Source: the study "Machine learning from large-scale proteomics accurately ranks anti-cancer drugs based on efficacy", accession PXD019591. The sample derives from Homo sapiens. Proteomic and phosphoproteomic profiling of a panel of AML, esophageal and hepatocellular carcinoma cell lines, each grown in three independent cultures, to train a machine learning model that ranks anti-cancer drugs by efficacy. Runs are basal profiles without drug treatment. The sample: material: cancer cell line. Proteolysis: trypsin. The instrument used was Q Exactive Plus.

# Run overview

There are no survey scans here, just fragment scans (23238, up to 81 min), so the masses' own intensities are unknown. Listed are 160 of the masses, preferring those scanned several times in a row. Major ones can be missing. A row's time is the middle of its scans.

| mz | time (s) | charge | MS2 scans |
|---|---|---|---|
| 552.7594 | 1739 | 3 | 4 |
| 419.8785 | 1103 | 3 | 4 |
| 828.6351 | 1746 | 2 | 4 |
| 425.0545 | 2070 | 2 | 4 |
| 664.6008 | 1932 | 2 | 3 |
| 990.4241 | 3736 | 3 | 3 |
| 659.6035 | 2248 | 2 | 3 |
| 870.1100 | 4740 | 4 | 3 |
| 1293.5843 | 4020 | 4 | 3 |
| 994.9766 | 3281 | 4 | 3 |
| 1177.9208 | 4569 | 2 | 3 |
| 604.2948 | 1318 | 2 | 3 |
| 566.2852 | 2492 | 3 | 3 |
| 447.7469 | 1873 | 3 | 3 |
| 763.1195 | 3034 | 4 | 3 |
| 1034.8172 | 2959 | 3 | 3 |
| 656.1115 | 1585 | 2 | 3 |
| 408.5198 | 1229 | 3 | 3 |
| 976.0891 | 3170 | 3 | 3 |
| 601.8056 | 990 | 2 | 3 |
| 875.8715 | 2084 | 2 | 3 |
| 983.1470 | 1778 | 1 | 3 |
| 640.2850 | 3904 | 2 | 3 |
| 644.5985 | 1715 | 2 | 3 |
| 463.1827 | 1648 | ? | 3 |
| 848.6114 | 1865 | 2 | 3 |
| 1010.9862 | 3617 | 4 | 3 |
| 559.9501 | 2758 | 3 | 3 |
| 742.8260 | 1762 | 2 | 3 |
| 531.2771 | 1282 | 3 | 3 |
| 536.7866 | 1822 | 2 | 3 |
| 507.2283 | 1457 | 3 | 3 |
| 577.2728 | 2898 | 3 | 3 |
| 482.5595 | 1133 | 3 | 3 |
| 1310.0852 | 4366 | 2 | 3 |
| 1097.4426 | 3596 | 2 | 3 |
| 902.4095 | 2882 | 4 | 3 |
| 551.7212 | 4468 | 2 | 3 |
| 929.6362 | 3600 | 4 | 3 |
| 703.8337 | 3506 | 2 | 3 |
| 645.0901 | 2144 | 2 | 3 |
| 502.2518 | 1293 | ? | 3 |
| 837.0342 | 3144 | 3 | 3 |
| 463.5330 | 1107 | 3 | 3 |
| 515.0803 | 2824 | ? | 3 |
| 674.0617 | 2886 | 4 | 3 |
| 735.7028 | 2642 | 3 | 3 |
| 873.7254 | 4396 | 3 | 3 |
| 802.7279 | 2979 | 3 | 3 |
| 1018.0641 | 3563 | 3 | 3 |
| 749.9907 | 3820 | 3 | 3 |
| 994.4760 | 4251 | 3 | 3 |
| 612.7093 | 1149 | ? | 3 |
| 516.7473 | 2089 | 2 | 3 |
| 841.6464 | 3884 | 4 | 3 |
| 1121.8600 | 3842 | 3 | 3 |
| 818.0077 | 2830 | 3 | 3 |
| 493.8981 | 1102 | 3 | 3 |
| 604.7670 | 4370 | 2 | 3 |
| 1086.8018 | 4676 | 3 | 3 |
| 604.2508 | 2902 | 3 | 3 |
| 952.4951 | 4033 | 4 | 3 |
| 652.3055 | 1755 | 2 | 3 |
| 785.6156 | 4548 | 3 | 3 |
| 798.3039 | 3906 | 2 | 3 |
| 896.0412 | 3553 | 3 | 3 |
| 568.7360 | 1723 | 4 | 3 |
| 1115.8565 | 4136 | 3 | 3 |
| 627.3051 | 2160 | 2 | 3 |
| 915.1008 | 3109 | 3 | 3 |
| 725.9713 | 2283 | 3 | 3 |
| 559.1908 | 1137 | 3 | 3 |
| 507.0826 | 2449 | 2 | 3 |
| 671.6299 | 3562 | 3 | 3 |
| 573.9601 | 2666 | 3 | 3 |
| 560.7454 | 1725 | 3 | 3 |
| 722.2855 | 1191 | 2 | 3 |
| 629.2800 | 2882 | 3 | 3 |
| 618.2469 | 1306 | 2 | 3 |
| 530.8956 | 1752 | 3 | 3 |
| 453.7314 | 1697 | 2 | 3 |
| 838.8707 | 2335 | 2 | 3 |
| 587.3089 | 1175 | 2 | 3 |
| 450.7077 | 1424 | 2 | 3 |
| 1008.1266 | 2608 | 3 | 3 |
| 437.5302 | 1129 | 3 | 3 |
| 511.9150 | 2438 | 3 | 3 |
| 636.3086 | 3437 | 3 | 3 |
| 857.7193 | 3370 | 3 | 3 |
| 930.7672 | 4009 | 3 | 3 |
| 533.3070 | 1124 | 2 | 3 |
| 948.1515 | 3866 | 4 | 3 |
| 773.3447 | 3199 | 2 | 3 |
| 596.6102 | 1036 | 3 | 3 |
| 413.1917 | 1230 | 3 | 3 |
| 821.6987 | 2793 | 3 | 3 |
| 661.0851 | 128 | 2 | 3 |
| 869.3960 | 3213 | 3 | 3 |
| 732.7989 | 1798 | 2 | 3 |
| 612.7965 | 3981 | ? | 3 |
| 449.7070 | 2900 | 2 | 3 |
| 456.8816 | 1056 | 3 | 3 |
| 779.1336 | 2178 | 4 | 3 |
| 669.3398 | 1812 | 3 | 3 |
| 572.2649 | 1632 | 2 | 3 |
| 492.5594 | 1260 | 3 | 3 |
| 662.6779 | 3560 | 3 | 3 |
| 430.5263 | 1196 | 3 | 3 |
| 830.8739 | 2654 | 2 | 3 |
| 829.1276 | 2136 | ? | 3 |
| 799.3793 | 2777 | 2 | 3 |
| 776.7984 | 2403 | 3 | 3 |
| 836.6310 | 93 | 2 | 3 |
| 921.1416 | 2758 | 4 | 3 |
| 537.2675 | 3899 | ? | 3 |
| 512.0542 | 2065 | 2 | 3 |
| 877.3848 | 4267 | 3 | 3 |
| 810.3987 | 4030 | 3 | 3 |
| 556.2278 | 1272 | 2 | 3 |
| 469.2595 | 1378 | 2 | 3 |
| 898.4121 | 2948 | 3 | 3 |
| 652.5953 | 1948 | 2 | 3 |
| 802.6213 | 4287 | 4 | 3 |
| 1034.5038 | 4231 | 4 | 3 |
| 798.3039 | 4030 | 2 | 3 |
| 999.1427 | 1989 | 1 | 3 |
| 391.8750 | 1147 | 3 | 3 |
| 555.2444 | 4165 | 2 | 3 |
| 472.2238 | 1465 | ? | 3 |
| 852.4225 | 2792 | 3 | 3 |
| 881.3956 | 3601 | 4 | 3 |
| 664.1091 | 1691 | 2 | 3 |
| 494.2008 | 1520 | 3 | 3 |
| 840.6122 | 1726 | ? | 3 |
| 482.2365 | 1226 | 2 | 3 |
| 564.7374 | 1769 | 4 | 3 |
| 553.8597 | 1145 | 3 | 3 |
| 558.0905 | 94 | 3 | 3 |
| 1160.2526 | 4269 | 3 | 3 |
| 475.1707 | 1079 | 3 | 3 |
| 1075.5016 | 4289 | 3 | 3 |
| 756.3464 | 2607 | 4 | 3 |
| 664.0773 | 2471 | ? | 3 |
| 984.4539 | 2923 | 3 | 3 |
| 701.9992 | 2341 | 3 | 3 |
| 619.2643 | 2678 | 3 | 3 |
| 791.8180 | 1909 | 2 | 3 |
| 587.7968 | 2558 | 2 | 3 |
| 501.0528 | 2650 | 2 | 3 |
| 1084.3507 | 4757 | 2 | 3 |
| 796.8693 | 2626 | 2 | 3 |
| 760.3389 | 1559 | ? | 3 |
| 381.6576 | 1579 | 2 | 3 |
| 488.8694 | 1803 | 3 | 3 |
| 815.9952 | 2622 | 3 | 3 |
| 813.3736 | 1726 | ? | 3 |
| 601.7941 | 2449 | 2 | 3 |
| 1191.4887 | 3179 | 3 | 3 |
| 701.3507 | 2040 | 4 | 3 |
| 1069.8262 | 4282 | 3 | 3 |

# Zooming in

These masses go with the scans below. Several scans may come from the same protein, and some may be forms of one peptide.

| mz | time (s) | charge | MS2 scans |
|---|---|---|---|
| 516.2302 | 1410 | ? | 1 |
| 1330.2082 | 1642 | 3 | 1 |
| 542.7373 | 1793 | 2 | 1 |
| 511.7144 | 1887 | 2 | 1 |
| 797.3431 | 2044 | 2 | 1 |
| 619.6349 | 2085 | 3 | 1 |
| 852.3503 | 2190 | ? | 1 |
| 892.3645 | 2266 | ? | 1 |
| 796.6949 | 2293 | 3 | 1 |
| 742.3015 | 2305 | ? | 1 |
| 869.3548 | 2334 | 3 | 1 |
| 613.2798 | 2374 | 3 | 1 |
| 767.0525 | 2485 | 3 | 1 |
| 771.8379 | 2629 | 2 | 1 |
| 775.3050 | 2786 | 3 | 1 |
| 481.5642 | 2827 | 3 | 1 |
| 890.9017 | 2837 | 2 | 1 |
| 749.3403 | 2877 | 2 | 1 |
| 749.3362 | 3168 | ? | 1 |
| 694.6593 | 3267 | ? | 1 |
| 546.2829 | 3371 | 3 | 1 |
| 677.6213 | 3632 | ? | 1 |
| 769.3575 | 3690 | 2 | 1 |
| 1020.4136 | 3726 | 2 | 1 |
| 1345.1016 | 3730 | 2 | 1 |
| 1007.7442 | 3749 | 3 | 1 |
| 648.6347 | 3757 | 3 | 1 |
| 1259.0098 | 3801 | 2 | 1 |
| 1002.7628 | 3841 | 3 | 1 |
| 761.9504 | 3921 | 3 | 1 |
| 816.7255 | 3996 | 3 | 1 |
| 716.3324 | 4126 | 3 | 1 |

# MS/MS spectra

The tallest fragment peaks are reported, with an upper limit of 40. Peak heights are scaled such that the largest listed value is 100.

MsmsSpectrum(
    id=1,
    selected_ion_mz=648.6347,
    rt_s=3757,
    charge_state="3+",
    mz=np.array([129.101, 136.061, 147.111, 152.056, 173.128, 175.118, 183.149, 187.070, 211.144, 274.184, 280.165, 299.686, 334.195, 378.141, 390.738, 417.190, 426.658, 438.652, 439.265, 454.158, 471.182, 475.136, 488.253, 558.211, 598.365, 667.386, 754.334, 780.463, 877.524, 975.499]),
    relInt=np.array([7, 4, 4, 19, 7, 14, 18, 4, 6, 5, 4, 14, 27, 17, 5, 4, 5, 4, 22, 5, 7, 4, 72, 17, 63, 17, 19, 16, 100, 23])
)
Sequence: S[+79.9663]DSQASLTVPLS[+79.9663]PQVVR - tentative; alternatively SDS[+79.9663]QASLTVPLS[+79.9663]PQVVR - tentative; alternatively SDSQAS[+79.9663]LTVPLS[+79.9663]PQVVR - doubtful
The site of the modification is ambiguous.
Identified fragments for the leading candidate: 175.118 y(1), 183.149 internal PL-CO, 211.144 internal PL, 274.184 y(2), 299.686 y(5)^2, 334.195 y(6)-H3PO4^2, 378.141 internal PLS[+79.9663], 390.738 y(7)-H3PO4^2, 439.265 y(8)-H3PO4^2, 471.182 b(5)-H3PO4, 488.253 y(8)^2, 558.211 b(6)-H3PO4, 598.365 y(5), 667.386 y(6)-H3PO4, 780.463 y(7)-H3PO4, 877.524 y(8)-H3PO4, 975.499 y(8)

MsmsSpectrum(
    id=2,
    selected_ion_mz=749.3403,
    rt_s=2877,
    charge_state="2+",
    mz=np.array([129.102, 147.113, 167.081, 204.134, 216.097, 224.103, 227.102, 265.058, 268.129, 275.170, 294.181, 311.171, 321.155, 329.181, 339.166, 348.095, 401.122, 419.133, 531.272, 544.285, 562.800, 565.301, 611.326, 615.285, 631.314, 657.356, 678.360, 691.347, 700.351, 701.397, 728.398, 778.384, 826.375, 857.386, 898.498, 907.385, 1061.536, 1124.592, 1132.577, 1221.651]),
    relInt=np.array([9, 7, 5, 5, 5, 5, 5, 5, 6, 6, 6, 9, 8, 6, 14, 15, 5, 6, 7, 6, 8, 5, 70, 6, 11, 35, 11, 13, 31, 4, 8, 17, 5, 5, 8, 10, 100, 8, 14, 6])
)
Sequence: S[+79.9663]PTAPSVFSPTGNR - fairly confident
Identified fragments: 167.081 b(2)-H3PO4, 265.058 b(2), 268.129 b(3)-H3PO4, 339.166 b(4)-H3PO4, 348.095 b(3)-H2O, 419.133 b(4)-H2O, 531.272 y(10)^2, 544.285 y(5), 631.314 y(6), 700.351 p-H3PO4^2, 778.384 y(7), 1061.536 y(10), 1132.577 y(11)

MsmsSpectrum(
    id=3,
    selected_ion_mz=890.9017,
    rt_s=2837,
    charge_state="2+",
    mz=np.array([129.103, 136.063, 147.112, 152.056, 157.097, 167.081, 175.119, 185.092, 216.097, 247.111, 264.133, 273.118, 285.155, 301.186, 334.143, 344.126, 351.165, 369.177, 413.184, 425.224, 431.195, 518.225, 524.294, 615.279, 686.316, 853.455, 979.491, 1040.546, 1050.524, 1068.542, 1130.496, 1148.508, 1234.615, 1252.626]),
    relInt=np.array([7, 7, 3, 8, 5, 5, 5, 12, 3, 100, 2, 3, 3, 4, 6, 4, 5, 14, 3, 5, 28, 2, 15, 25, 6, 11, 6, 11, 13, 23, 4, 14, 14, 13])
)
Sequence: RAQS[+79.9663]VSLEGSAPSPSPM - fairly confident
Identified fragments: 157.097 internal PS-CO, 167.081 internal PS-H2O, 185.092 internal PS, 216.097 internal GSA, 247.111 y(2), 334.143 y(3), 369.177 internal PSPS, 413.184 y(4)-H2O, 425.224 b(4)-H3PO4, 431.195 y(4), 518.225 y(5), 524.294 b(5)-H3PO4, 615.279 y(6), 686.316 y(7), 853.455 b(8)-H3PO4, 1068.542 b(11)-H3PO4, 1148.508 b(11)-H2O, 1252.626 b(13)-H3PO4

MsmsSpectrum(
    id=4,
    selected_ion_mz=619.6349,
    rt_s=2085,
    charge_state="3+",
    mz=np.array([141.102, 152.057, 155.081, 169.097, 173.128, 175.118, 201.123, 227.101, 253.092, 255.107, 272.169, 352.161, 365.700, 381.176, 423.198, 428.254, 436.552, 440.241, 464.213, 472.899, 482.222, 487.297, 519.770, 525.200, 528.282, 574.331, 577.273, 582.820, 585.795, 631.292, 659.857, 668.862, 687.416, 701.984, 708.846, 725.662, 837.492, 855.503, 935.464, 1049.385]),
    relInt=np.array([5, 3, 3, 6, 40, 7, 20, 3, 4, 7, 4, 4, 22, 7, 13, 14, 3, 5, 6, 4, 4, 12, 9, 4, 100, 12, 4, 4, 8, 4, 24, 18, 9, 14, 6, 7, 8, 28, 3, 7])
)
Sequence: AGGSPAPGPET[+79.9663]PAISPSKR - leaning; alternatively AGGS[+79.9663]PAPGPETPAISPSKR - doubtful
The site of the modification is ambiguous.
Identified fragments for the leading candidate: 175.118 y(1), 255.107 b(4)-H2O, 352.161 b(5)-H2O, 381.176 internal PGPE, 423.198 b(6)-H2O, 428.254 y(8)^2, 487.297 y(4), 574.331 y(5), 577.273 b(8)-H2O, 582.820 y(11)-H3PO4^2, 659.857 y(13)-H3PO4^2, 687.416 y(6), 708.846 y(13)^2, 837.492 y(8)-H2O, 855.503 y(8)

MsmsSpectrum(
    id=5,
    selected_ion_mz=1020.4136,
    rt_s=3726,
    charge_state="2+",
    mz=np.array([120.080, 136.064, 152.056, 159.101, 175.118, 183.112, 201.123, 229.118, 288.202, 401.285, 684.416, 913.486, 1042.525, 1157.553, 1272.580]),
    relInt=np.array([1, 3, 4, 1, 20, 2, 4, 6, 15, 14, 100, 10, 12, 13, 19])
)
Sequence: LDES[+79.9663]NEDDENDPWLIR - confident
Identified fragments: 175.118 y(1), 201.123 a(2), 229.118 b(2), 288.202 y(2), 401.285 y(3), 684.416 y(5), 913.486 y(7), 1042.525 y(8), 1157.553 y(9), 1272.580 y(10)

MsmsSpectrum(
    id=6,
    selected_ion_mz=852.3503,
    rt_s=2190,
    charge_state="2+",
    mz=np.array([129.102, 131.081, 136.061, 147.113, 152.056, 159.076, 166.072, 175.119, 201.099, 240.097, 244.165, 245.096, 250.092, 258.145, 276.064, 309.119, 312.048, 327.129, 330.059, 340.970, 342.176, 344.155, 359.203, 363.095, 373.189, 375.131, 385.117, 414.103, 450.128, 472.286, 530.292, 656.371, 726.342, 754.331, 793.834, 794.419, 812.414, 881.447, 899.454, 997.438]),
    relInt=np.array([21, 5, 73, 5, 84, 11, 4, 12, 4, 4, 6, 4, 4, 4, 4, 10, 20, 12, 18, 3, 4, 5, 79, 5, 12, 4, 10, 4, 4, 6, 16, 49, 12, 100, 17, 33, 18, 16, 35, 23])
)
Sequence: SASSC[+57.0215]DVSSS[+79.9663]PSLPSR - leaning; alternatively SASSC[+57.0215]DVSS[+79.9663]SPSLPSR - doubtful
The site of the modification is ambiguous.
Identified fragments for the leading candidate: 131.081 a(2), 159.076 b(2), 175.119 y(1), 342.176 y(3)-NH3, 359.203 y(3), 363.095 internal SC[+57.0215]D, 375.131 internal C[+57.0215]DV, 450.128 internal SSC[+57.0215]D, 472.286 y(4), 656.371 y(6), 899.454 y(9)-H3PO4, 997.438 y(9)

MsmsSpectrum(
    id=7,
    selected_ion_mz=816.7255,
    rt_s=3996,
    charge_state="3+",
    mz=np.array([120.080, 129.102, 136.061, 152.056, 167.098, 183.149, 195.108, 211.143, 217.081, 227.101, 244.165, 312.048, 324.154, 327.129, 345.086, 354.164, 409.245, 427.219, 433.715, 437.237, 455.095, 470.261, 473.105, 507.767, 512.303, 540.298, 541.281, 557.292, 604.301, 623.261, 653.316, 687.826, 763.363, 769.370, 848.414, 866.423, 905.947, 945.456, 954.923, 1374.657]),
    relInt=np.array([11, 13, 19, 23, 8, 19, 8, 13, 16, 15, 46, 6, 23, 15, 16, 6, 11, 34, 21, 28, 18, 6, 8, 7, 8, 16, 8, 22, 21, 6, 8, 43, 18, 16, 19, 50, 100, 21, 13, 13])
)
Sequence: TDLPLPPELPGGDLS[+79.9663]PPDSPEPK - fairly confident
Identified fragments: 129.102 y(1)-H2O, 183.149 internal LP-CO, 211.143 internal LP, 217.081 b(2), 227.101 internal PE, 244.165 y(2), 324.154 internal PPE, 327.129 internal PGGD, 427.219 b(4), 433.715 y(8)^2, 437.237 internal LPPE, 470.261 y(4), 512.303 a(5), 540.298 b(5), 557.292 y(5), 623.261 internal PPDSPE, 687.826 y(14)-H3PO4^2, 769.370 y(7), 848.414 y(8)-H2O, 866.423 y(8), 905.947 y(18)-H3PO4^2, 954.923 y(18)^2, 1374.657 y(14)-H3PO4

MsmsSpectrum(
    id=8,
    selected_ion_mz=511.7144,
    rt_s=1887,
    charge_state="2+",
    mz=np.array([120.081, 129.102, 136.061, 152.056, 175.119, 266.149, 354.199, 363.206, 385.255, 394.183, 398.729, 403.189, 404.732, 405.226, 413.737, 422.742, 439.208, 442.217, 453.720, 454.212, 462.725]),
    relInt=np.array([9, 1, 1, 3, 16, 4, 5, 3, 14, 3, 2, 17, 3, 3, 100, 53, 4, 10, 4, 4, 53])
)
Sequence: no confident match

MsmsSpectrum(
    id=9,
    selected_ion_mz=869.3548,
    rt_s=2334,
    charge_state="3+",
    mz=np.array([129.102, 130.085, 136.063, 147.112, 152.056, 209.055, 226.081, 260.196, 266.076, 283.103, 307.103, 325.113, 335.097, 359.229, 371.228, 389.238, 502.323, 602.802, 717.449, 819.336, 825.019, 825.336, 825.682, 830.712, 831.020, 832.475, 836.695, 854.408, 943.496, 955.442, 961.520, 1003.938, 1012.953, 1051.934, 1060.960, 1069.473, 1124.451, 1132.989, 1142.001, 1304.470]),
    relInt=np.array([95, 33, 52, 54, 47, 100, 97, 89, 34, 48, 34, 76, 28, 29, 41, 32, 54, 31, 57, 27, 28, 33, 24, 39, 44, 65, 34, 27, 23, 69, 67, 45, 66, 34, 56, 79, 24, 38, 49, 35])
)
Sequence: [-17.0265]-QNGSNDSDRYS[+79.9663]DNEEDSKIELK - fairly confident; alternatively [-17.0265]-QNGSNDS[+79.9663]DRYSDNEEDSKIELK - doubtful
The site of the modification is ambiguous.
Identified fragments for the leading candidate: 129.102 y(1)-H2O, 130.085 y(1)-NH3, 147.112 y(1), 209.055 b(2)-NH3, 226.081 b(2), 260.196 y(2), 266.076 b(3)-NH3, 283.103 b(3), 359.229 y(6)^2, 371.228 y(3)-H2O, 389.238 y(3), 502.323 y(4), 602.802 y(10)^2, 717.449 y(6), 832.475 y(7), 836.695 p-H3PO4^3, 854.408 y(14)-H3PO4^2, 955.442 y(16)-H3PO4^2, 961.520 y(8), 1012.953 y(17)-H3PO4^2, 1142.001 y(20)-H3PO4^2, 1304.470 b(12)-H3PO4

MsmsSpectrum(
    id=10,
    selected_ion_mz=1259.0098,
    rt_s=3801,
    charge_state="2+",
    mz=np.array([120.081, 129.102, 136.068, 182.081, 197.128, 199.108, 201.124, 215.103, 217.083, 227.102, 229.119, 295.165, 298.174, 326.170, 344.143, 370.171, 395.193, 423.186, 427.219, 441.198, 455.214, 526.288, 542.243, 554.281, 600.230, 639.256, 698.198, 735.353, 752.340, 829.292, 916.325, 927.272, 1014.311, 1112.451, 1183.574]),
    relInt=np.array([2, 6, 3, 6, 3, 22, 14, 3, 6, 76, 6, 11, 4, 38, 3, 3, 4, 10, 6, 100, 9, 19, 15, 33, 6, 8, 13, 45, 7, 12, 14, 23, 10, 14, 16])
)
Sequence: KGS[+79.9663]DDDGGDSPVQDIDTPEVDLY - fairly confident
Identified fragments: 182.081 y(1), 295.165 y(2), 326.170 internal PEV, 344.143 internal DID, 370.171 b(4)-H3PO4, 427.219 internal IDTP, 441.198 internal PEVD, 554.281 internal PEVDL, 600.230 b(6)-H3PO4, 698.198 b(6), 735.353 y(6), 829.292 b(9)-H3PO4, 916.325 b(10)-H3PO4, 927.272 b(9), 1014.311 b(10), 1112.451 b(12)-H3PO4

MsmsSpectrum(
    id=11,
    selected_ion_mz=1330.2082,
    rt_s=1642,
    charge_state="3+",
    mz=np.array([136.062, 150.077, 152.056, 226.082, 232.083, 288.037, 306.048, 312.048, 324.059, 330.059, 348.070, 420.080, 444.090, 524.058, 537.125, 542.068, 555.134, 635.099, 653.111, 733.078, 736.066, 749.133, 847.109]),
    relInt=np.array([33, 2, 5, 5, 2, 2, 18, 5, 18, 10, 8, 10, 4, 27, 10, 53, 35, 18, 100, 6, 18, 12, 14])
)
Sequence: no peptide assigned

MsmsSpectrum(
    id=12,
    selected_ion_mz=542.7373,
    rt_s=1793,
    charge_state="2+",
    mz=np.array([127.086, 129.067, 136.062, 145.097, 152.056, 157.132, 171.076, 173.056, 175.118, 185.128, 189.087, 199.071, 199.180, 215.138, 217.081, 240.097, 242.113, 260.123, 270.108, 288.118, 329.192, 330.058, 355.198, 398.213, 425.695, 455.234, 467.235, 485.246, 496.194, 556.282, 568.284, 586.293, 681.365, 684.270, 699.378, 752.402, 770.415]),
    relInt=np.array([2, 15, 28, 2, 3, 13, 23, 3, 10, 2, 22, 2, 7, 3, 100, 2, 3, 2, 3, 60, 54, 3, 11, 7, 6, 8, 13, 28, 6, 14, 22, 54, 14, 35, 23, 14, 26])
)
Sequence: TDALTSS[+79.9663]PGR - confident
Identified fragments: 157.132 internal AL-CO, 175.118 y(1), 185.128 internal AL, 189.087 a(2), 199.071 b(2)-H2O, 215.138 internal LT, 217.081 b(2), 260.123 a(3), 270.108 b(3)-H2O, 288.118 b(3), 329.192 y(3), 398.213 y(4)-H3PO4, 425.695 y(8)-H2O^2, 485.246 y(5)-H3PO4, 496.194 y(4), 586.293 y(6)-H3PO4, 684.270 y(6), 699.378 y(7)-H3PO4, 770.415 y(8)-H3PO4

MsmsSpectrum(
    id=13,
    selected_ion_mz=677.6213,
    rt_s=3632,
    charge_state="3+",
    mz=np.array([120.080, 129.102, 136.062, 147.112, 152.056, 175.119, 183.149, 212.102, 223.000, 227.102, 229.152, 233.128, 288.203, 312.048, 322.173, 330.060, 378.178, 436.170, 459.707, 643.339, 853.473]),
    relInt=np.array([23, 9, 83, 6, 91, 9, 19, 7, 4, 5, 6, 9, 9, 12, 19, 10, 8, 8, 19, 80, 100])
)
Sequence: PNPS[+79.9663]STSS[+79.9663]PYPLPEEIR - doubtful; alternatively PNPSSTS[+79.9663]S[+79.9663]PYPLPEEIR - doubtful; alternatively PNPSS[+79.9663]TSS[+79.9663]PYPLPEEIR - doubtful; alternatively PNPSSTSS[+79.9663]PY[+79.9663]PLPEEIR - doubtful
The site of the modification is ambiguous.
Identified fragments for the leading candidate: 175.119 y(1), 212.102 b(2), 227.102 internal PE, 288.203 y(2), 322.173 y(5)^2, 378.178 b(4)-H3PO4, 643.339 y(5), 853.473 y(7)

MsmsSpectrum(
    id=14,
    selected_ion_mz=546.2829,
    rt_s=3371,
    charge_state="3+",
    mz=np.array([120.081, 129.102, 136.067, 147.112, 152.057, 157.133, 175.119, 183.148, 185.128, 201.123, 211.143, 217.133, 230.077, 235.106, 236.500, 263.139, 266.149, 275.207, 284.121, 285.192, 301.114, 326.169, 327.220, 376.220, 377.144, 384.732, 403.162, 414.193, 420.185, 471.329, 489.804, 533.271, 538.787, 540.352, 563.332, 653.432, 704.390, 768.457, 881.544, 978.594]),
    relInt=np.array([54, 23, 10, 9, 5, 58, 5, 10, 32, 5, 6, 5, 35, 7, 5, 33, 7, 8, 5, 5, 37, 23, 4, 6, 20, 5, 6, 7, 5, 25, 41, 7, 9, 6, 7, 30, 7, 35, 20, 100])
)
Sequence: LANDFPLDLS[+79.9663]PVKK - confident
Identified fragments: 120.081 imm. F, 129.102 y(1)-H2O, 147.112 y(1), 157.133 a(2), 183.148 internal PL-CO, 185.128 b(2), 211.143 internal PL, 230.077 internal ND, 275.207 y(2), 301.114 internal AND, 326.169 internal PLD, 327.220 y(6)-H3PO4^2, 377.144 internal NDF, 384.732 y(7)-H3PO4^2, 414.193 b(4), 471.329 y(4), 489.804 y(9)-H3PO4^2, 538.787 y(9)^2, 540.352 y(5)-H3PO4, 563.332 y(10)-H3PO4^2, 653.432 y(6)-H3PO4, 768.457 y(7)-H3PO4, 881.544 y(8)-H3PO4, 978.594 y(9)-H3PO4

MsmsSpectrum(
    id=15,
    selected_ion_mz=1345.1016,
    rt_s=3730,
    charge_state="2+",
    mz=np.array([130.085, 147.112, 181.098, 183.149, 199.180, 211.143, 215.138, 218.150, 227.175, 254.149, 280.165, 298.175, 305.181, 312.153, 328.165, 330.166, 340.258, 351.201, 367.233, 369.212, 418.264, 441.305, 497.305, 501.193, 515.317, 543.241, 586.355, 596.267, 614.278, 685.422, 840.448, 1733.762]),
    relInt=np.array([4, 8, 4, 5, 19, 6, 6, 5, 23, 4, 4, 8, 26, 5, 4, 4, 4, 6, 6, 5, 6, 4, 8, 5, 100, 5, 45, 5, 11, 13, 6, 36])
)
Sequence: LILTDSGSAPTFC[+57.0215]S[+79.9663]DDEDVAPLSAK - leaning; alternatively LILTDSGSAPT[+79.9663]FC[+57.0215]SDDEDVAPLSAK - doubtful
The site of the modification is ambiguous.
Identified fragments for the leading candidate: 130.085 y(1)-NH3, 147.112 y(1), 183.149 internal PL-CO, 199.180 a(2), 211.143 internal PL, 215.138 internal LT, 218.150 y(2), 227.175 b(2), 280.165 internal PLS-H2O, 298.175 internal PLS, 305.181 y(3), 312.153 internal LTD-H2O, 330.166 internal LTD, 340.258 b(3), 369.212 internal APLS, 418.264 y(4), 441.305 b(4), 497.305 y(5)-H2O, 515.317 y(5), 586.355 y(6), 685.422 y(7), 840.448 b(9)-H2O, 1733.762 y(16)-H3PO4

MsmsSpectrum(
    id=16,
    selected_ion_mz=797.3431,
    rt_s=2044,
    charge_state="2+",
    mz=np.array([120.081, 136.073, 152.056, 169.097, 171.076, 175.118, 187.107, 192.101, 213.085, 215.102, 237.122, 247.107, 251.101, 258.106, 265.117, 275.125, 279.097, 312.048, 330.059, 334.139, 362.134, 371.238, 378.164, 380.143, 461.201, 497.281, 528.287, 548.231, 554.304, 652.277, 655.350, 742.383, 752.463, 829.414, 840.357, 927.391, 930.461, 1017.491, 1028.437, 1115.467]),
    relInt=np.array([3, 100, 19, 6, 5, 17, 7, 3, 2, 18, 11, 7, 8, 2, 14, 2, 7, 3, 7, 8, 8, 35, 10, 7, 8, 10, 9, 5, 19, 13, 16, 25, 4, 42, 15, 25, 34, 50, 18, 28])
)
Sequence: VDYTSTSSTGGS[+79.9663]PVR - confident
Identified fragments: 175.118 y(1), 187.107 a(2), 215.102 b(2), 237.122 internal YT-CO, 247.107 internal YT-H2O, 251.101 internal DY-CO, 265.117 internal YT, 279.097 internal DY, 362.134 internal DYT-H2O, 371.238 y(3), 378.164 b(3), 380.143 internal DYT, 461.201 b(4)-H2O, 497.281 y(5)-H3PO4, 548.231 b(5)-H2O, 554.304 y(6)-H3PO4, 652.277 y(6), 655.350 y(7)-H3PO4, 742.383 y(8)-H3PO4, 829.414 y(9)-H3PO4, 840.357 y(8), 927.391 y(9), 930.461 y(10)-H3PO4, 1017.491 y(11)-H3PO4, 1028.437 y(10), 1115.467 y(11)

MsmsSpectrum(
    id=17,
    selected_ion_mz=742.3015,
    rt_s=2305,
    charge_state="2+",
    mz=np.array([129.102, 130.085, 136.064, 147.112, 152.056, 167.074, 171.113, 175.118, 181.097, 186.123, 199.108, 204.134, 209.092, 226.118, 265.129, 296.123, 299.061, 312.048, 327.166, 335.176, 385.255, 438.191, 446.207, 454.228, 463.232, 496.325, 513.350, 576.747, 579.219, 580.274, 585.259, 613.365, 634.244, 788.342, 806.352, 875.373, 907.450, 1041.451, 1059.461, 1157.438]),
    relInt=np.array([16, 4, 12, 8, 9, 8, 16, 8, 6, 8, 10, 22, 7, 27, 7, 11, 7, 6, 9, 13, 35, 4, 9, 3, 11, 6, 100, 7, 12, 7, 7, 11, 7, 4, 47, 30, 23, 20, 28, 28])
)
Sequence: TPQPSS[+79.9663]PMDQMGK - confident
Identified fragments: 129.102 y(1)-H2O, 130.085 y(1)-NH3, 147.112 y(1), 171.113 a(2), 181.097 b(2)-H2O, 186.123 y(2)-H2O, 199.108 b(2), 204.134 y(2), 226.118 internal PQ, 327.166 b(3), 335.176 y(3), 438.191 y(8)-H3PO4^2, 446.207 y(4)-NH3, 463.232 y(4), 579.219 y(10)^2, 580.274 b(6)-H3PO4, 634.244 y(11)-H2O^2, 788.342 y(7)-H2O, 806.352 y(7), 875.373 y(8)-H3PO4, 1059.461 y(10)-H3PO4, 1157.438 y(10)

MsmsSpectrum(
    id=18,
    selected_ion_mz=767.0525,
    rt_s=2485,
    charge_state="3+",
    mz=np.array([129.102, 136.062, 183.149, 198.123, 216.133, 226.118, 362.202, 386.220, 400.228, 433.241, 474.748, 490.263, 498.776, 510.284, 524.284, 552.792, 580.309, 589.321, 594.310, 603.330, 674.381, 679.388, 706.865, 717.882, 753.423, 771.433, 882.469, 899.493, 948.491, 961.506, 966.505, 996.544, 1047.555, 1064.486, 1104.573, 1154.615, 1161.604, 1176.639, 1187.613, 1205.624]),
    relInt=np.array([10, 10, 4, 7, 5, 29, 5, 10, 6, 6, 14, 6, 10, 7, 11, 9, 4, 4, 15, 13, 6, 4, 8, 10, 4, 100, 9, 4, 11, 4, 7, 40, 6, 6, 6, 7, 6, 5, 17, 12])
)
Sequence: DKRPLS[+79.9663]GPDVGTPQPAGLASGAK - confident
Identified fragments: 129.102 y(1)-H2O, 216.133 a(2), 226.118 b(2)-H2O, 362.202 y(4), 386.220 y(9)^2, 400.228 b(3), 433.241 y(5), 474.748 b(9)-H3PO4^2, 490.263 y(11)-NH3^2, 498.776 y(11)^2, 524.284 b(10)-H3PO4^2, 552.792 b(11)-H3PO4^2, 674.381 y(8), 679.388 b(6)-H3PO4, 753.423 y(9)-H2O, 771.433 y(9), 882.469 y(10)-NH3, 899.493 y(10), 948.491 b(9)-H3PO4, 996.544 y(11), 1047.555 b(10)-H3PO4, 1104.573 b(11)-H3PO4, 1154.615 y(13), 1205.624 b(12)-H3PO4

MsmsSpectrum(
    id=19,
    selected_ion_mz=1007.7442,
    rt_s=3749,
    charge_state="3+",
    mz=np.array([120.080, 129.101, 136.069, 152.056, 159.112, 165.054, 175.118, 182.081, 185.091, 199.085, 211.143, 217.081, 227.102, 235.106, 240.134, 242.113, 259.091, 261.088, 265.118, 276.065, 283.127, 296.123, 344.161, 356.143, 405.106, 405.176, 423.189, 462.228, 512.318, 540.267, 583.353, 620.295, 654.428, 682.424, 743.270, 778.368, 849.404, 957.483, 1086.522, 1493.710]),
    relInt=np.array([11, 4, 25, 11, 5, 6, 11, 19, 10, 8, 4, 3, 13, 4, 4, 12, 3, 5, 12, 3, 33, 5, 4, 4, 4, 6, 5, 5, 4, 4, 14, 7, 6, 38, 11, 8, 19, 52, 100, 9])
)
Sequence: RLELAVC[+57.0215]DEPS[+79.9663]EPEEEEEMEVGTTY - fairly confident
Identified fragments: 182.081 y(1), 227.102 internal EP, 259.091 internal EE, 261.088 internal EM, 265.118 y(2)-H2O, 276.065 internal C[+57.0215]D, 283.127 y(2), 356.143 internal EPE, 405.106 internal C[+57.0215]DE, 423.189 y(4)-H2O, 512.318 b(4), 540.267 y(5), 583.353 b(5), 654.428 a(6), 682.424 b(6), 743.270 internal PEEEEE, 957.483 b(8), 1086.522 b(9)

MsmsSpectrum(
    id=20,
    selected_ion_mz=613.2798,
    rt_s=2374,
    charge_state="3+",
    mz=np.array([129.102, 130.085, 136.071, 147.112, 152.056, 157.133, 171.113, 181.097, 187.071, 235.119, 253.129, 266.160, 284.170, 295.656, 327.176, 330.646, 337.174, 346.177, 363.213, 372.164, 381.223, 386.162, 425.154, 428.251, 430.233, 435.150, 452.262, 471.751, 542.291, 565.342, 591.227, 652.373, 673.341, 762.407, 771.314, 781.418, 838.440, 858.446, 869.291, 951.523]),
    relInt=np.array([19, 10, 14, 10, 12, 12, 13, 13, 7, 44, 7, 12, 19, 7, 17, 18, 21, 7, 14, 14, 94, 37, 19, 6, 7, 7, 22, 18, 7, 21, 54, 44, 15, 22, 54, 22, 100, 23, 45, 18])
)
Sequence: TRS[+79.9663]PS[+79.9663]PTLGESLAPHK - fairly confident; alternatively T[+79.9663]RSPS[+79.9663]PTLGESLAPHK - doubtful
The site of the modification is ambiguous.
Identified fragments for the leading candidate: 129.102 y(1)-H2O, 130.085 y(1)-NH3, 147.112 y(1), 171.113 internal LG, 187.071 internal GE, 235.119 internal PH, 266.160 y(2)-H2O, 284.170 y(2), 327.176 b(3)-H3PO4, 363.213 y(3)-H2O, 381.223 y(3), 425.154 b(3), 435.150 b(7)-H2O^2, 452.262 y(4), 565.342 y(5), 591.227 b(5)-H3PO4, 652.373 y(6), 781.418 y(7), 838.440 y(8), 869.291 b(7)-H2O, 951.523 y(9)

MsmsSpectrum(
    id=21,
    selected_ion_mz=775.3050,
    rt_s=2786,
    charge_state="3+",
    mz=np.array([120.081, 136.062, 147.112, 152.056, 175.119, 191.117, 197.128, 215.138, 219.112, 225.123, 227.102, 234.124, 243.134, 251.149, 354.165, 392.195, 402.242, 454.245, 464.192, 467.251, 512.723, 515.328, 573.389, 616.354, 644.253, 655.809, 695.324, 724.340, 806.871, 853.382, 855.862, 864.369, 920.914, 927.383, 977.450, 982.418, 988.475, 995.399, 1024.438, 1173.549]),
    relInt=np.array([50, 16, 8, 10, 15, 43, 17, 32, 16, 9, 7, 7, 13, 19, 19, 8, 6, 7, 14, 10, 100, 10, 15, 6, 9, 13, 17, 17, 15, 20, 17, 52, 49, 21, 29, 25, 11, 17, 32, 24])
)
Sequence: AFSVEHTS[+79.9663]C[+57.0215]NEEENFANMK - doubtful; alternatively AFS[+79.9663]VEHTSC[+57.0215]NEEENFANMK - doubtful; alternatively AFSVEHT[+79.9663]SC[+57.0215]NEEENFANMK - doubtful
The site of the modification is ambiguous.
Identified fragments for the leading candidate: 120.081 imm. F, 147.112 y(1), 191.117 a(2), 219.112 b(2), 354.165 y(6)-NH3^2, 392.195 y(3), 464.192 internal FANM, 724.340 y(6), 853.382 y(7), 982.418 y(8)

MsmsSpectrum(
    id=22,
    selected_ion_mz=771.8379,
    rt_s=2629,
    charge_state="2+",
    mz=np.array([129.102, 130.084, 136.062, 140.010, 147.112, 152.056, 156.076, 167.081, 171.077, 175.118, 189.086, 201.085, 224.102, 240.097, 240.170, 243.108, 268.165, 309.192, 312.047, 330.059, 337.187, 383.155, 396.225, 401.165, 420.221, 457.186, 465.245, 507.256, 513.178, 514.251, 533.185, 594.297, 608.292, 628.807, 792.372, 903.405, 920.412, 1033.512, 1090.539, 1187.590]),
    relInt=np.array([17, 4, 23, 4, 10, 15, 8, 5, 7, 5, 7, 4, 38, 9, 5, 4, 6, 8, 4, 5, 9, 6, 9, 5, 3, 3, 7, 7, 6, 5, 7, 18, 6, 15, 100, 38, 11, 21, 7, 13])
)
Sequence: TSS[+79.9663]PGIQPSC[+57.0215]GMIK - confident
Identified fragments: 129.102 y(1)-H2O, 130.084 y(1)-NH3, 147.112 y(1), 171.077 b(2)-H2O, 189.086 b(2), 268.165 internal PGI, 396.225 internal PGIQ, 533.185 internal PSC[+57.0215]GM, 594.297 y(11)^2, 608.292 y(5), 628.807 y(12)-H3PO4^2, 792.372 y(7), 903.405 y(8)-NH3, 1033.512 y(9), 1090.539 y(10), 1187.590 y(11)

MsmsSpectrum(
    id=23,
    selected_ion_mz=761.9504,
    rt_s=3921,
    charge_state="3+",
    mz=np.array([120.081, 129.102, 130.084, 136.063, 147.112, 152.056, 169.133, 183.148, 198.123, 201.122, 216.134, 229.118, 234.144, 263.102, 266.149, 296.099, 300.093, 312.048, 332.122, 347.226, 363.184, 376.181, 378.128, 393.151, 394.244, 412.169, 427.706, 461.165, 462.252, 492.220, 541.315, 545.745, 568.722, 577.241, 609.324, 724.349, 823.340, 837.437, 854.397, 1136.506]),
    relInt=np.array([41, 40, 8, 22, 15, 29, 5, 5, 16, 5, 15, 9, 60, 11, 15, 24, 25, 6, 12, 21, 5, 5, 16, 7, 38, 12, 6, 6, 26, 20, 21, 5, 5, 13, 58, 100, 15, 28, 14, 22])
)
Sequence: KS[+79.9663]PVFS[+79.9663]DEDS[+79.9663]DLDFDISK - confident
Identified fragments: 120.081 imm. F, 129.102 y(1)-H2O, 147.112 y(1), 198.123 b(2)-H3PO4, 201.122 internal IS, 216.134 y(2)-H2O, 229.118 internal DL, 234.144 y(2), 263.102 internal DF, 296.099 b(2), 347.226 y(3), 378.128 internal DFD, 393.151 b(3), 394.244 b(4)-H3PO4, 412.169 b(7)-H3PO4^2, 461.165 b(7)^2, 462.252 y(4), 492.220 b(4), 541.315 b(5)-H3PO4, 609.324 y(5), 724.349 y(6), 823.340 b(7)-H3PO4, 837.437 y(7), 1136.506 y(10)-H3PO4

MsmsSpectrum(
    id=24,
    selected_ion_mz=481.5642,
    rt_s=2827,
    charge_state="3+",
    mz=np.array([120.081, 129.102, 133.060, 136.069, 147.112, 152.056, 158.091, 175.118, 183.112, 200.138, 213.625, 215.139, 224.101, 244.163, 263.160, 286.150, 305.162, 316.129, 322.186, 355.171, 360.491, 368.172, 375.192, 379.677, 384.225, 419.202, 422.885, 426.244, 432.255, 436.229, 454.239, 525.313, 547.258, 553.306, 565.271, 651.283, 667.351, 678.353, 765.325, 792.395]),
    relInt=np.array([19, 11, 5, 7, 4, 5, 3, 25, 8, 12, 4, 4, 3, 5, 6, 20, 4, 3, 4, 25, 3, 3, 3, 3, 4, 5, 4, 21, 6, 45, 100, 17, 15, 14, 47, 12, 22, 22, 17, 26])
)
Sequence: RES[+79.9663]VVNLENFR - confident
Identified fragments: 120.081 imm. F, 158.091 y(1)-NH3, 175.118 y(1), 286.150 b(2), 305.162 y(2)-NH3, 322.186 y(2), 355.171 b(3)-H3PO4, 419.202 y(3)-NH3, 436.229 y(3), 454.239 b(4)-H3PO4, 547.258 y(4)-H2O, 553.306 b(5)-H3PO4, 565.271 y(4), 651.283 b(5), 667.351 b(6)-H3PO4, 678.353 y(5), 765.325 b(6), 792.395 y(6)

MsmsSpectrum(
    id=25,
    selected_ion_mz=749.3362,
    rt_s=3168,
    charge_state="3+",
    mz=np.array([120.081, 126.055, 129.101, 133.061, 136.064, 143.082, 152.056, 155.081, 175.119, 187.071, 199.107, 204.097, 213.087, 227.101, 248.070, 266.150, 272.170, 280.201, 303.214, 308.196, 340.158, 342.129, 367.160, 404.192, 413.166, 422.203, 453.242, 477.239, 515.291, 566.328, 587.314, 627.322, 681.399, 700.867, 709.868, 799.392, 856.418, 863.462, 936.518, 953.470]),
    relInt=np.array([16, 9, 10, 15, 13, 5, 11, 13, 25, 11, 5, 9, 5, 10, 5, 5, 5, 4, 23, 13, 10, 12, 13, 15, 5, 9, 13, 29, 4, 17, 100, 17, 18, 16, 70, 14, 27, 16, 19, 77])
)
Sequence: AAS[+79.9663]QILENGEEAPGPDPSLDR - fairly confident
Identified fragments: 143.082 b(2), 155.081 internal PG, 175.119 y(1), 187.071 internal GE, 213.087 internal PD, 340.158 b(4)-H3PO4, 367.160 internal PGPD, 453.242 b(5)-H3PO4, 477.239 y(9)^2, 566.328 b(6)-H3PO4, 587.314 y(5), 799.392 y(7), 856.418 y(8), 953.470 y(9)

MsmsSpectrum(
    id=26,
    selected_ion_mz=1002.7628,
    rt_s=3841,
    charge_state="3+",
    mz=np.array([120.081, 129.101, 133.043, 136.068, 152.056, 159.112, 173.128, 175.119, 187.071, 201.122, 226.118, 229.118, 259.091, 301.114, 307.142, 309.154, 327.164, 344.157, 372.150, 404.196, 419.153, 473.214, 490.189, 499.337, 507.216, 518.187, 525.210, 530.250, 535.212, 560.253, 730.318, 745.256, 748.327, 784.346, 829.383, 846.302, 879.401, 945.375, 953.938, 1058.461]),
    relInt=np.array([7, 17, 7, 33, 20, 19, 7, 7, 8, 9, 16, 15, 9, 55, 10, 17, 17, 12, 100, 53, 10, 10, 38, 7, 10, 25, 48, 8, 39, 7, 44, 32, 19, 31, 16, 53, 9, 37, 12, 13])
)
Sequence: DANAYPQTVNEDIC[+57.0215]VEELVTSSS[+79.9663]PC[+57.0215]K - fairly confident; alternatively DANAYPQTVNEDIC[+57.0215]VEELVTSS[+79.9663]SPC[+57.0215]K - doubtful
The site of the modification is ambiguous.
Identified fragments for the leading candidate: 129.101 y(1)-H2O, 133.043 imm. C(cam), 173.128 internal TV-CO, 187.071 b(2), 201.122 internal TV, 226.118 internal PQ, 229.118 internal DI, 259.091 internal EE, 301.114 b(3), 307.142 y(2), 309.154 internal PQT-H2O, 327.164 internal PQT, 344.157 a(4), 372.150 b(4), 404.196 y(3), 473.214 y(4)-H3PO4, 507.216 a(5), 518.187 b(5)-NH3, 535.212 b(5), 560.253 y(5)-H3PO4, 745.256 y(6), 748.327 y(7)-H3PO4, 846.302 y(7), 945.375 y(8), 1058.461 y(9)

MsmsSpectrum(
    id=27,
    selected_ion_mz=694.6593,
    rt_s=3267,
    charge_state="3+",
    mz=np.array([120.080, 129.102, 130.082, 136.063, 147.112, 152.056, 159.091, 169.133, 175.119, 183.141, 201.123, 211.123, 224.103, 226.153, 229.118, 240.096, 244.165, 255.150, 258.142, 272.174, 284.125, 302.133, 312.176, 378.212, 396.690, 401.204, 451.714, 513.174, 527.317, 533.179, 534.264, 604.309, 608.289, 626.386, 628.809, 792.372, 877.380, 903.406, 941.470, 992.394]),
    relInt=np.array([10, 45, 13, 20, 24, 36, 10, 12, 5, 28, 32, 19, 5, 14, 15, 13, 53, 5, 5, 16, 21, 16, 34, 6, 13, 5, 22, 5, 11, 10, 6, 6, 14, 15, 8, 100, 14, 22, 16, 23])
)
Relative to scan 22, the neutral mass is about 539.29 Da heavier. Shared peaks include that scan's y(1), y(5) and y(7).
Sequence: EVTPLTSS[+79.9663]PGIQPSC[+57.0215]GMIK - leaning; alternatively EVT[+79.9663]PLTSSPGIQPSC[+57.0215]GMIK - doubtful
The site of the modification is ambiguous.
Identified fragments for the leading candidate: 129.102 y(1)-H2O, 147.112 y(1), 201.123 a(2), 229.118 b(2), 396.690 y(7)^2, 451.714 y(8)-H2O^2, 533.179 internal PSC[+57.0215]GM, 608.289 y(5), 628.809 y(12)-H3PO4^2, 792.372 y(7), 903.406 y(8)-NH3

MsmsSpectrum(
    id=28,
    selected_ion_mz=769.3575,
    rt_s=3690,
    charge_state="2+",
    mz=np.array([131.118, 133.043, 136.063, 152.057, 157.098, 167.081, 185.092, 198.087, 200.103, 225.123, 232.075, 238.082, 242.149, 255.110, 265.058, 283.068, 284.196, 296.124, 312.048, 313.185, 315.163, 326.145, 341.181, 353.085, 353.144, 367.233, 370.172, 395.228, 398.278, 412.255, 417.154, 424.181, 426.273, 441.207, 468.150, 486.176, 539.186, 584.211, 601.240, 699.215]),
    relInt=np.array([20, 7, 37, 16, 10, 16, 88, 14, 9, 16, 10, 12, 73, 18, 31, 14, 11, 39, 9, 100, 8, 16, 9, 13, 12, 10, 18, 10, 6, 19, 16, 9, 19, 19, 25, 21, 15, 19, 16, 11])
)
Sequence: LQALVNSLC[+57.0215]AGQS[+79.9663]P - confident
Identified fragments: 133.043 imm. C(cam), 185.092 y(2)-H3PO4, 200.103 internal QA, 225.123 b(2)-NH3, 232.075 internal C[+57.0215]A, 242.149 b(2), 265.058 y(2)-H2O, 283.068 y(2), 284.196 internal ALV, 313.185 b(3), 315.163 internal NSL, 353.085 internal GQS[+79.9663], 370.172 y(4)-H3PO4, 398.278 a(4), 412.255 internal QALV, 417.154 internal C[+57.0215]AGQ, 426.273 b(4), 441.207 y(5)-H3PO4, 468.150 y(4), 539.186 y(5), 601.240 y(6)-H3PO4, 699.215 y(6)

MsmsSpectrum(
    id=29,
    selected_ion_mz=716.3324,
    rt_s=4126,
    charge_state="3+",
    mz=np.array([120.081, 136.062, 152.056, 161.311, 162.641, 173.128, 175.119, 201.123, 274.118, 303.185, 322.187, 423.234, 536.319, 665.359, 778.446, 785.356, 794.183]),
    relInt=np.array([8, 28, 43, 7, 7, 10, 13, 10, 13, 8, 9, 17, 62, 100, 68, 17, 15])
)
Sequence: LSGQNAMGSQDS[+79.9663]LLEITFR - tentative; alternatively LSGQNAMGS[+79.9663]QDSLLEITFR - tentative
The site of the modification is ambiguous.
Identified fragments for the leading candidate: 120.081 imm. F, 173.128 a(2), 175.119 y(1), 201.123 b(2), 322.187 y(2), 423.234 y(3), 536.319 y(4), 665.359 y(5), 778.446 y(6)

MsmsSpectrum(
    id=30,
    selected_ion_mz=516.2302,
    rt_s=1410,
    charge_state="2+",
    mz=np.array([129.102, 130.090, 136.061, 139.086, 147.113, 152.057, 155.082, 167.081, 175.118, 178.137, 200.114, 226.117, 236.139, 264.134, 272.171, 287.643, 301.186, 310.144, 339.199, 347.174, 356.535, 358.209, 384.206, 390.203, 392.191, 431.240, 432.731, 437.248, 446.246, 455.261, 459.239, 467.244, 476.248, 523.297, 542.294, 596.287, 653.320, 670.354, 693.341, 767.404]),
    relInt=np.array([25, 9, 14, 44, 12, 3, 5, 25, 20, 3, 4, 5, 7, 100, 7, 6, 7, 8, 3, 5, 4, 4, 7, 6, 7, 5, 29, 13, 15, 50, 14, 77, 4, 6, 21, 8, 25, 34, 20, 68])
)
Sequence: S[+79.9663]PPQSPGPGK - confident
Identified fragments: 129.102 y(1)-H2O, 147.113 y(1), 155.082 internal PG, 167.081 b(2)-H3PO4, 226.117 internal PQ, 264.134 b(3)-H3PO4, 301.186 y(3), 358.209 y(4), 384.206 y(8)^2, 392.191 b(4)-H3PO4, 432.731 y(9)^2, 455.261 y(5), 467.244 p-H3PO4^2, 542.294 y(6), 653.320 y(7)-NH3, 670.354 y(7), 767.404 y(8)

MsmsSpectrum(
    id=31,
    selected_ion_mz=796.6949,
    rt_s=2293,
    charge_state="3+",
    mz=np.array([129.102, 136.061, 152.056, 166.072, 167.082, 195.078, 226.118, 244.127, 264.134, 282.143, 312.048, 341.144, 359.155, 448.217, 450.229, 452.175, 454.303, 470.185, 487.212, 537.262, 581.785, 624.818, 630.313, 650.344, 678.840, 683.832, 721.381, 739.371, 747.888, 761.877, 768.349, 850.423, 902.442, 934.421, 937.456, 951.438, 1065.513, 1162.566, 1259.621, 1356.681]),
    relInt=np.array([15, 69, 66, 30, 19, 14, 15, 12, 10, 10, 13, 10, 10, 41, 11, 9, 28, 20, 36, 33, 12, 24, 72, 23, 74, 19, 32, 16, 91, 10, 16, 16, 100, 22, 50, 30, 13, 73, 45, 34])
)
Sequence: DKDQPPSPS[+79.9663]PPPQSEALSSTSR - fairly confident
Identified fragments: 226.118 b(2)-H2O, 244.127 b(2), 264.134 internal PPS-H2O, 282.143 internal PPS, 341.144 b(3)-H2O, 359.155 b(3), 450.229 y(4), 470.185 b(4)-NH3, 487.212 b(4), 537.262 y(5), 581.785 y(11)^2, 630.313 y(12)^2, 650.344 y(6), 678.840 y(13)^2, 721.381 y(7), 761.877 y(15)-H3PO4^2, 768.349 b(7), 850.423 y(8), 902.442 y(18)-H3PO4^2, 934.421 b(9)-H3PO4, 937.456 y(9), 951.438 y(18)^2, 1065.513 y(10), 1162.566 y(11), 1259.621 y(12), 1356.681 y(13)

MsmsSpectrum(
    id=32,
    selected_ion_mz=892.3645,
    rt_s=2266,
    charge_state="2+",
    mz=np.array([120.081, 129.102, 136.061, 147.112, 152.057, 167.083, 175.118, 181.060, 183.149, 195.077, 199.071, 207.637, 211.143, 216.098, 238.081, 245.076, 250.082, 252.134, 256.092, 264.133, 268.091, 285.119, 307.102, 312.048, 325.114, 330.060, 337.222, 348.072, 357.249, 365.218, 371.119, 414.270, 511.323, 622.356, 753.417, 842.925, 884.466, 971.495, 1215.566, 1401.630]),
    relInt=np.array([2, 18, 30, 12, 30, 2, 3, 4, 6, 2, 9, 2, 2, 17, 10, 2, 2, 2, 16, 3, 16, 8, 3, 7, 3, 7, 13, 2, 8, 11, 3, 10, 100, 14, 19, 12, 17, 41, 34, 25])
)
Sequence: SQS[+79.9663]GEDESMNQPGPIK - confident
Identified fragments: 129.102 y(1)-H2O, 147.112 y(1), 183.149 internal PI-CO, 199.071 b(2)-NH3, 211.143 internal PI, 216.098 b(2), 245.076 internal ED, 252.134 internal PGP, 285.119 b(3)-H3PO4, 357.249 y(3), 365.218 internal PGPI, 414.270 y(4), 511.323 y(5), 622.356 y(6)-NH3, 753.417 y(7), 884.466 y(8), 971.495 y(9), 1215.566 y(11), 1401.630 y(13)

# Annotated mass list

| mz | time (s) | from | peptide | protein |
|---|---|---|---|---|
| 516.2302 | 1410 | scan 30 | S[+79.9663]PPQSPGPGK | TXNRD3 |
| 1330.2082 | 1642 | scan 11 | unlabelled | - |
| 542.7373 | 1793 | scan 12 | TDALTSS[+79.9663]PGR | MCM2 |
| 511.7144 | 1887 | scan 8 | unlabelled | - |
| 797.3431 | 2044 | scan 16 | VDYTSTSSTGGS[+79.9663]PVR | RBBP6 |
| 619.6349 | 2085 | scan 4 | AGGSPAPGPET[+79.9663]PAISPSKR (site uncertain) | DUT |
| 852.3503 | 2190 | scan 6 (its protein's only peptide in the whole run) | SASSC[+57.0215]DVSSS[+79.9663]PSLPSR (site uncertain) | DEPDC5 (rests on one peptide) |
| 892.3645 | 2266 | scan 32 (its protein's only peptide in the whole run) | SQS[+79.9663]GEDESMNQPGPIK | PEX1 (rests on one peptide) |
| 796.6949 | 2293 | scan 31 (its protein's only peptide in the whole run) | DKDQPPSPS[+79.9663]PPPQSEALSSTSR | MON1B (rests on one peptide) |
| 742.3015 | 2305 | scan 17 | TPQPSS[+79.9663]PMDQMGK | ARID1A |
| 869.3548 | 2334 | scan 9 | [-17.0265]-QNGSNDSDRYS[+79.9663]DNEEDSKIELK (site uncertain) | TMPO |
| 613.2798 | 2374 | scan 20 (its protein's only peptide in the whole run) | TRS[+79.9663]PS[+79.9663]PTLGESLAPHK (site uncertain) | PHLDB1 (rests on one peptide) |
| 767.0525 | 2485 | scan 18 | DKRPLS[+79.9663]GPDVGTPQPAGLASGAK | PAK4 |
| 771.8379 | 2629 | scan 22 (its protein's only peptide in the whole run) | TSS[+79.9663]PGIQPSC[+57.0215]GMIK | PSTPIP1 (rests on one peptide) |
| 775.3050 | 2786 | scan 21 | AFSVEHTS[+79.9663]C[+57.0215]NEEENFANMK (site uncertain) | AGGF1 |
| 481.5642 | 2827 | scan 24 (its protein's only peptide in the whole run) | RES[+79.9663]VVNLENFR | DAPK2 (rests on one peptide) |
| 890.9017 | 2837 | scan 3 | RAQS[+79.9663]VSLEGSAPSPSPM | RASGRP2 |
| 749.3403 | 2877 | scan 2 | S[+79.9663]PTAPSVFSPTGNR | NELFA |
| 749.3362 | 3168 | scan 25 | AAS[+79.9663]QILENGEEAPGPDPSLDR | SYTL1 |
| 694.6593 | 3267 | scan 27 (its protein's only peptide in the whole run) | EVTPLTSS[+79.9663]PGIQPSC[+57.0215]GMIK (site uncertain) | PSTPIP1 (rests on one peptide) |
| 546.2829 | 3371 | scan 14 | LANDFPLDLS[+79.9663]PVKK | ZNF462 |
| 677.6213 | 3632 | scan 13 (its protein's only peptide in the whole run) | PNPS[+79.9663]STSS[+79.9663]PYPLPEEIR (only a guess) | SKAP2, if the peptide is right (rests on one peptide) |
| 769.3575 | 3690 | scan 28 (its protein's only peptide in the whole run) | LQALVNSLC[+57.0215]AGQS[+79.9663]P | NAPRT (rests on one peptide) |
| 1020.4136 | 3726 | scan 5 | LDES[+79.9663]NEDDENDPWLIR | SBNO1 |
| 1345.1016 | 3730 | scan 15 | LILTDSGSAPTFC[+57.0215]S[+79.9663]DDEDVAPLSAK (site uncertain) | FAM193A |
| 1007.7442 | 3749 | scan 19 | RLELAVC[+57.0215]DEPS[+79.9663]EPEEEEEMEVGTTY | MSH6 |
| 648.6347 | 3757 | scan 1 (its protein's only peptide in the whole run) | S[+79.9663]DSQASLTVPLS[+79.9663]PQVVR (site uncertain) | SMCR8 (rests on one peptide) |
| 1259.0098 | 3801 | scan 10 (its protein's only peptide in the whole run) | KGS[+79.9663]DDDGGDSPVQDIDTPEVDLY | SAP30 (rests on one peptide) |
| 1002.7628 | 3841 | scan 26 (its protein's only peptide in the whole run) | DANAYPQTVNEDIC[+57.0215]VEELVTSSS[+79.9663]PC[+57.0215]K (site uncertain) | BRCA2 (rests on one peptide) |
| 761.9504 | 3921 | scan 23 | KS[+79.9663]PVFS[+79.9663]DEDS[+79.9663]DLDFDISK | MPHOSPH10 |
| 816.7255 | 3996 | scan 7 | TDLPLPPELPGGDLS[+79.9663]PPDSPEPK | CDK12 |
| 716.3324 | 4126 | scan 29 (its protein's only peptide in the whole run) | LSGQNAMGSQDS[+79.9663]LLEITFR (site uncertain) | NOS1AP (rests on one peptide) |

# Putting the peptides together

- Scans 22 and 27: 2 peptides of Proline-serine-threonine phosphatase-interacting protein 1 (PSTPIP1, O43586). These scans cover residues 291-309 of its 416 residues.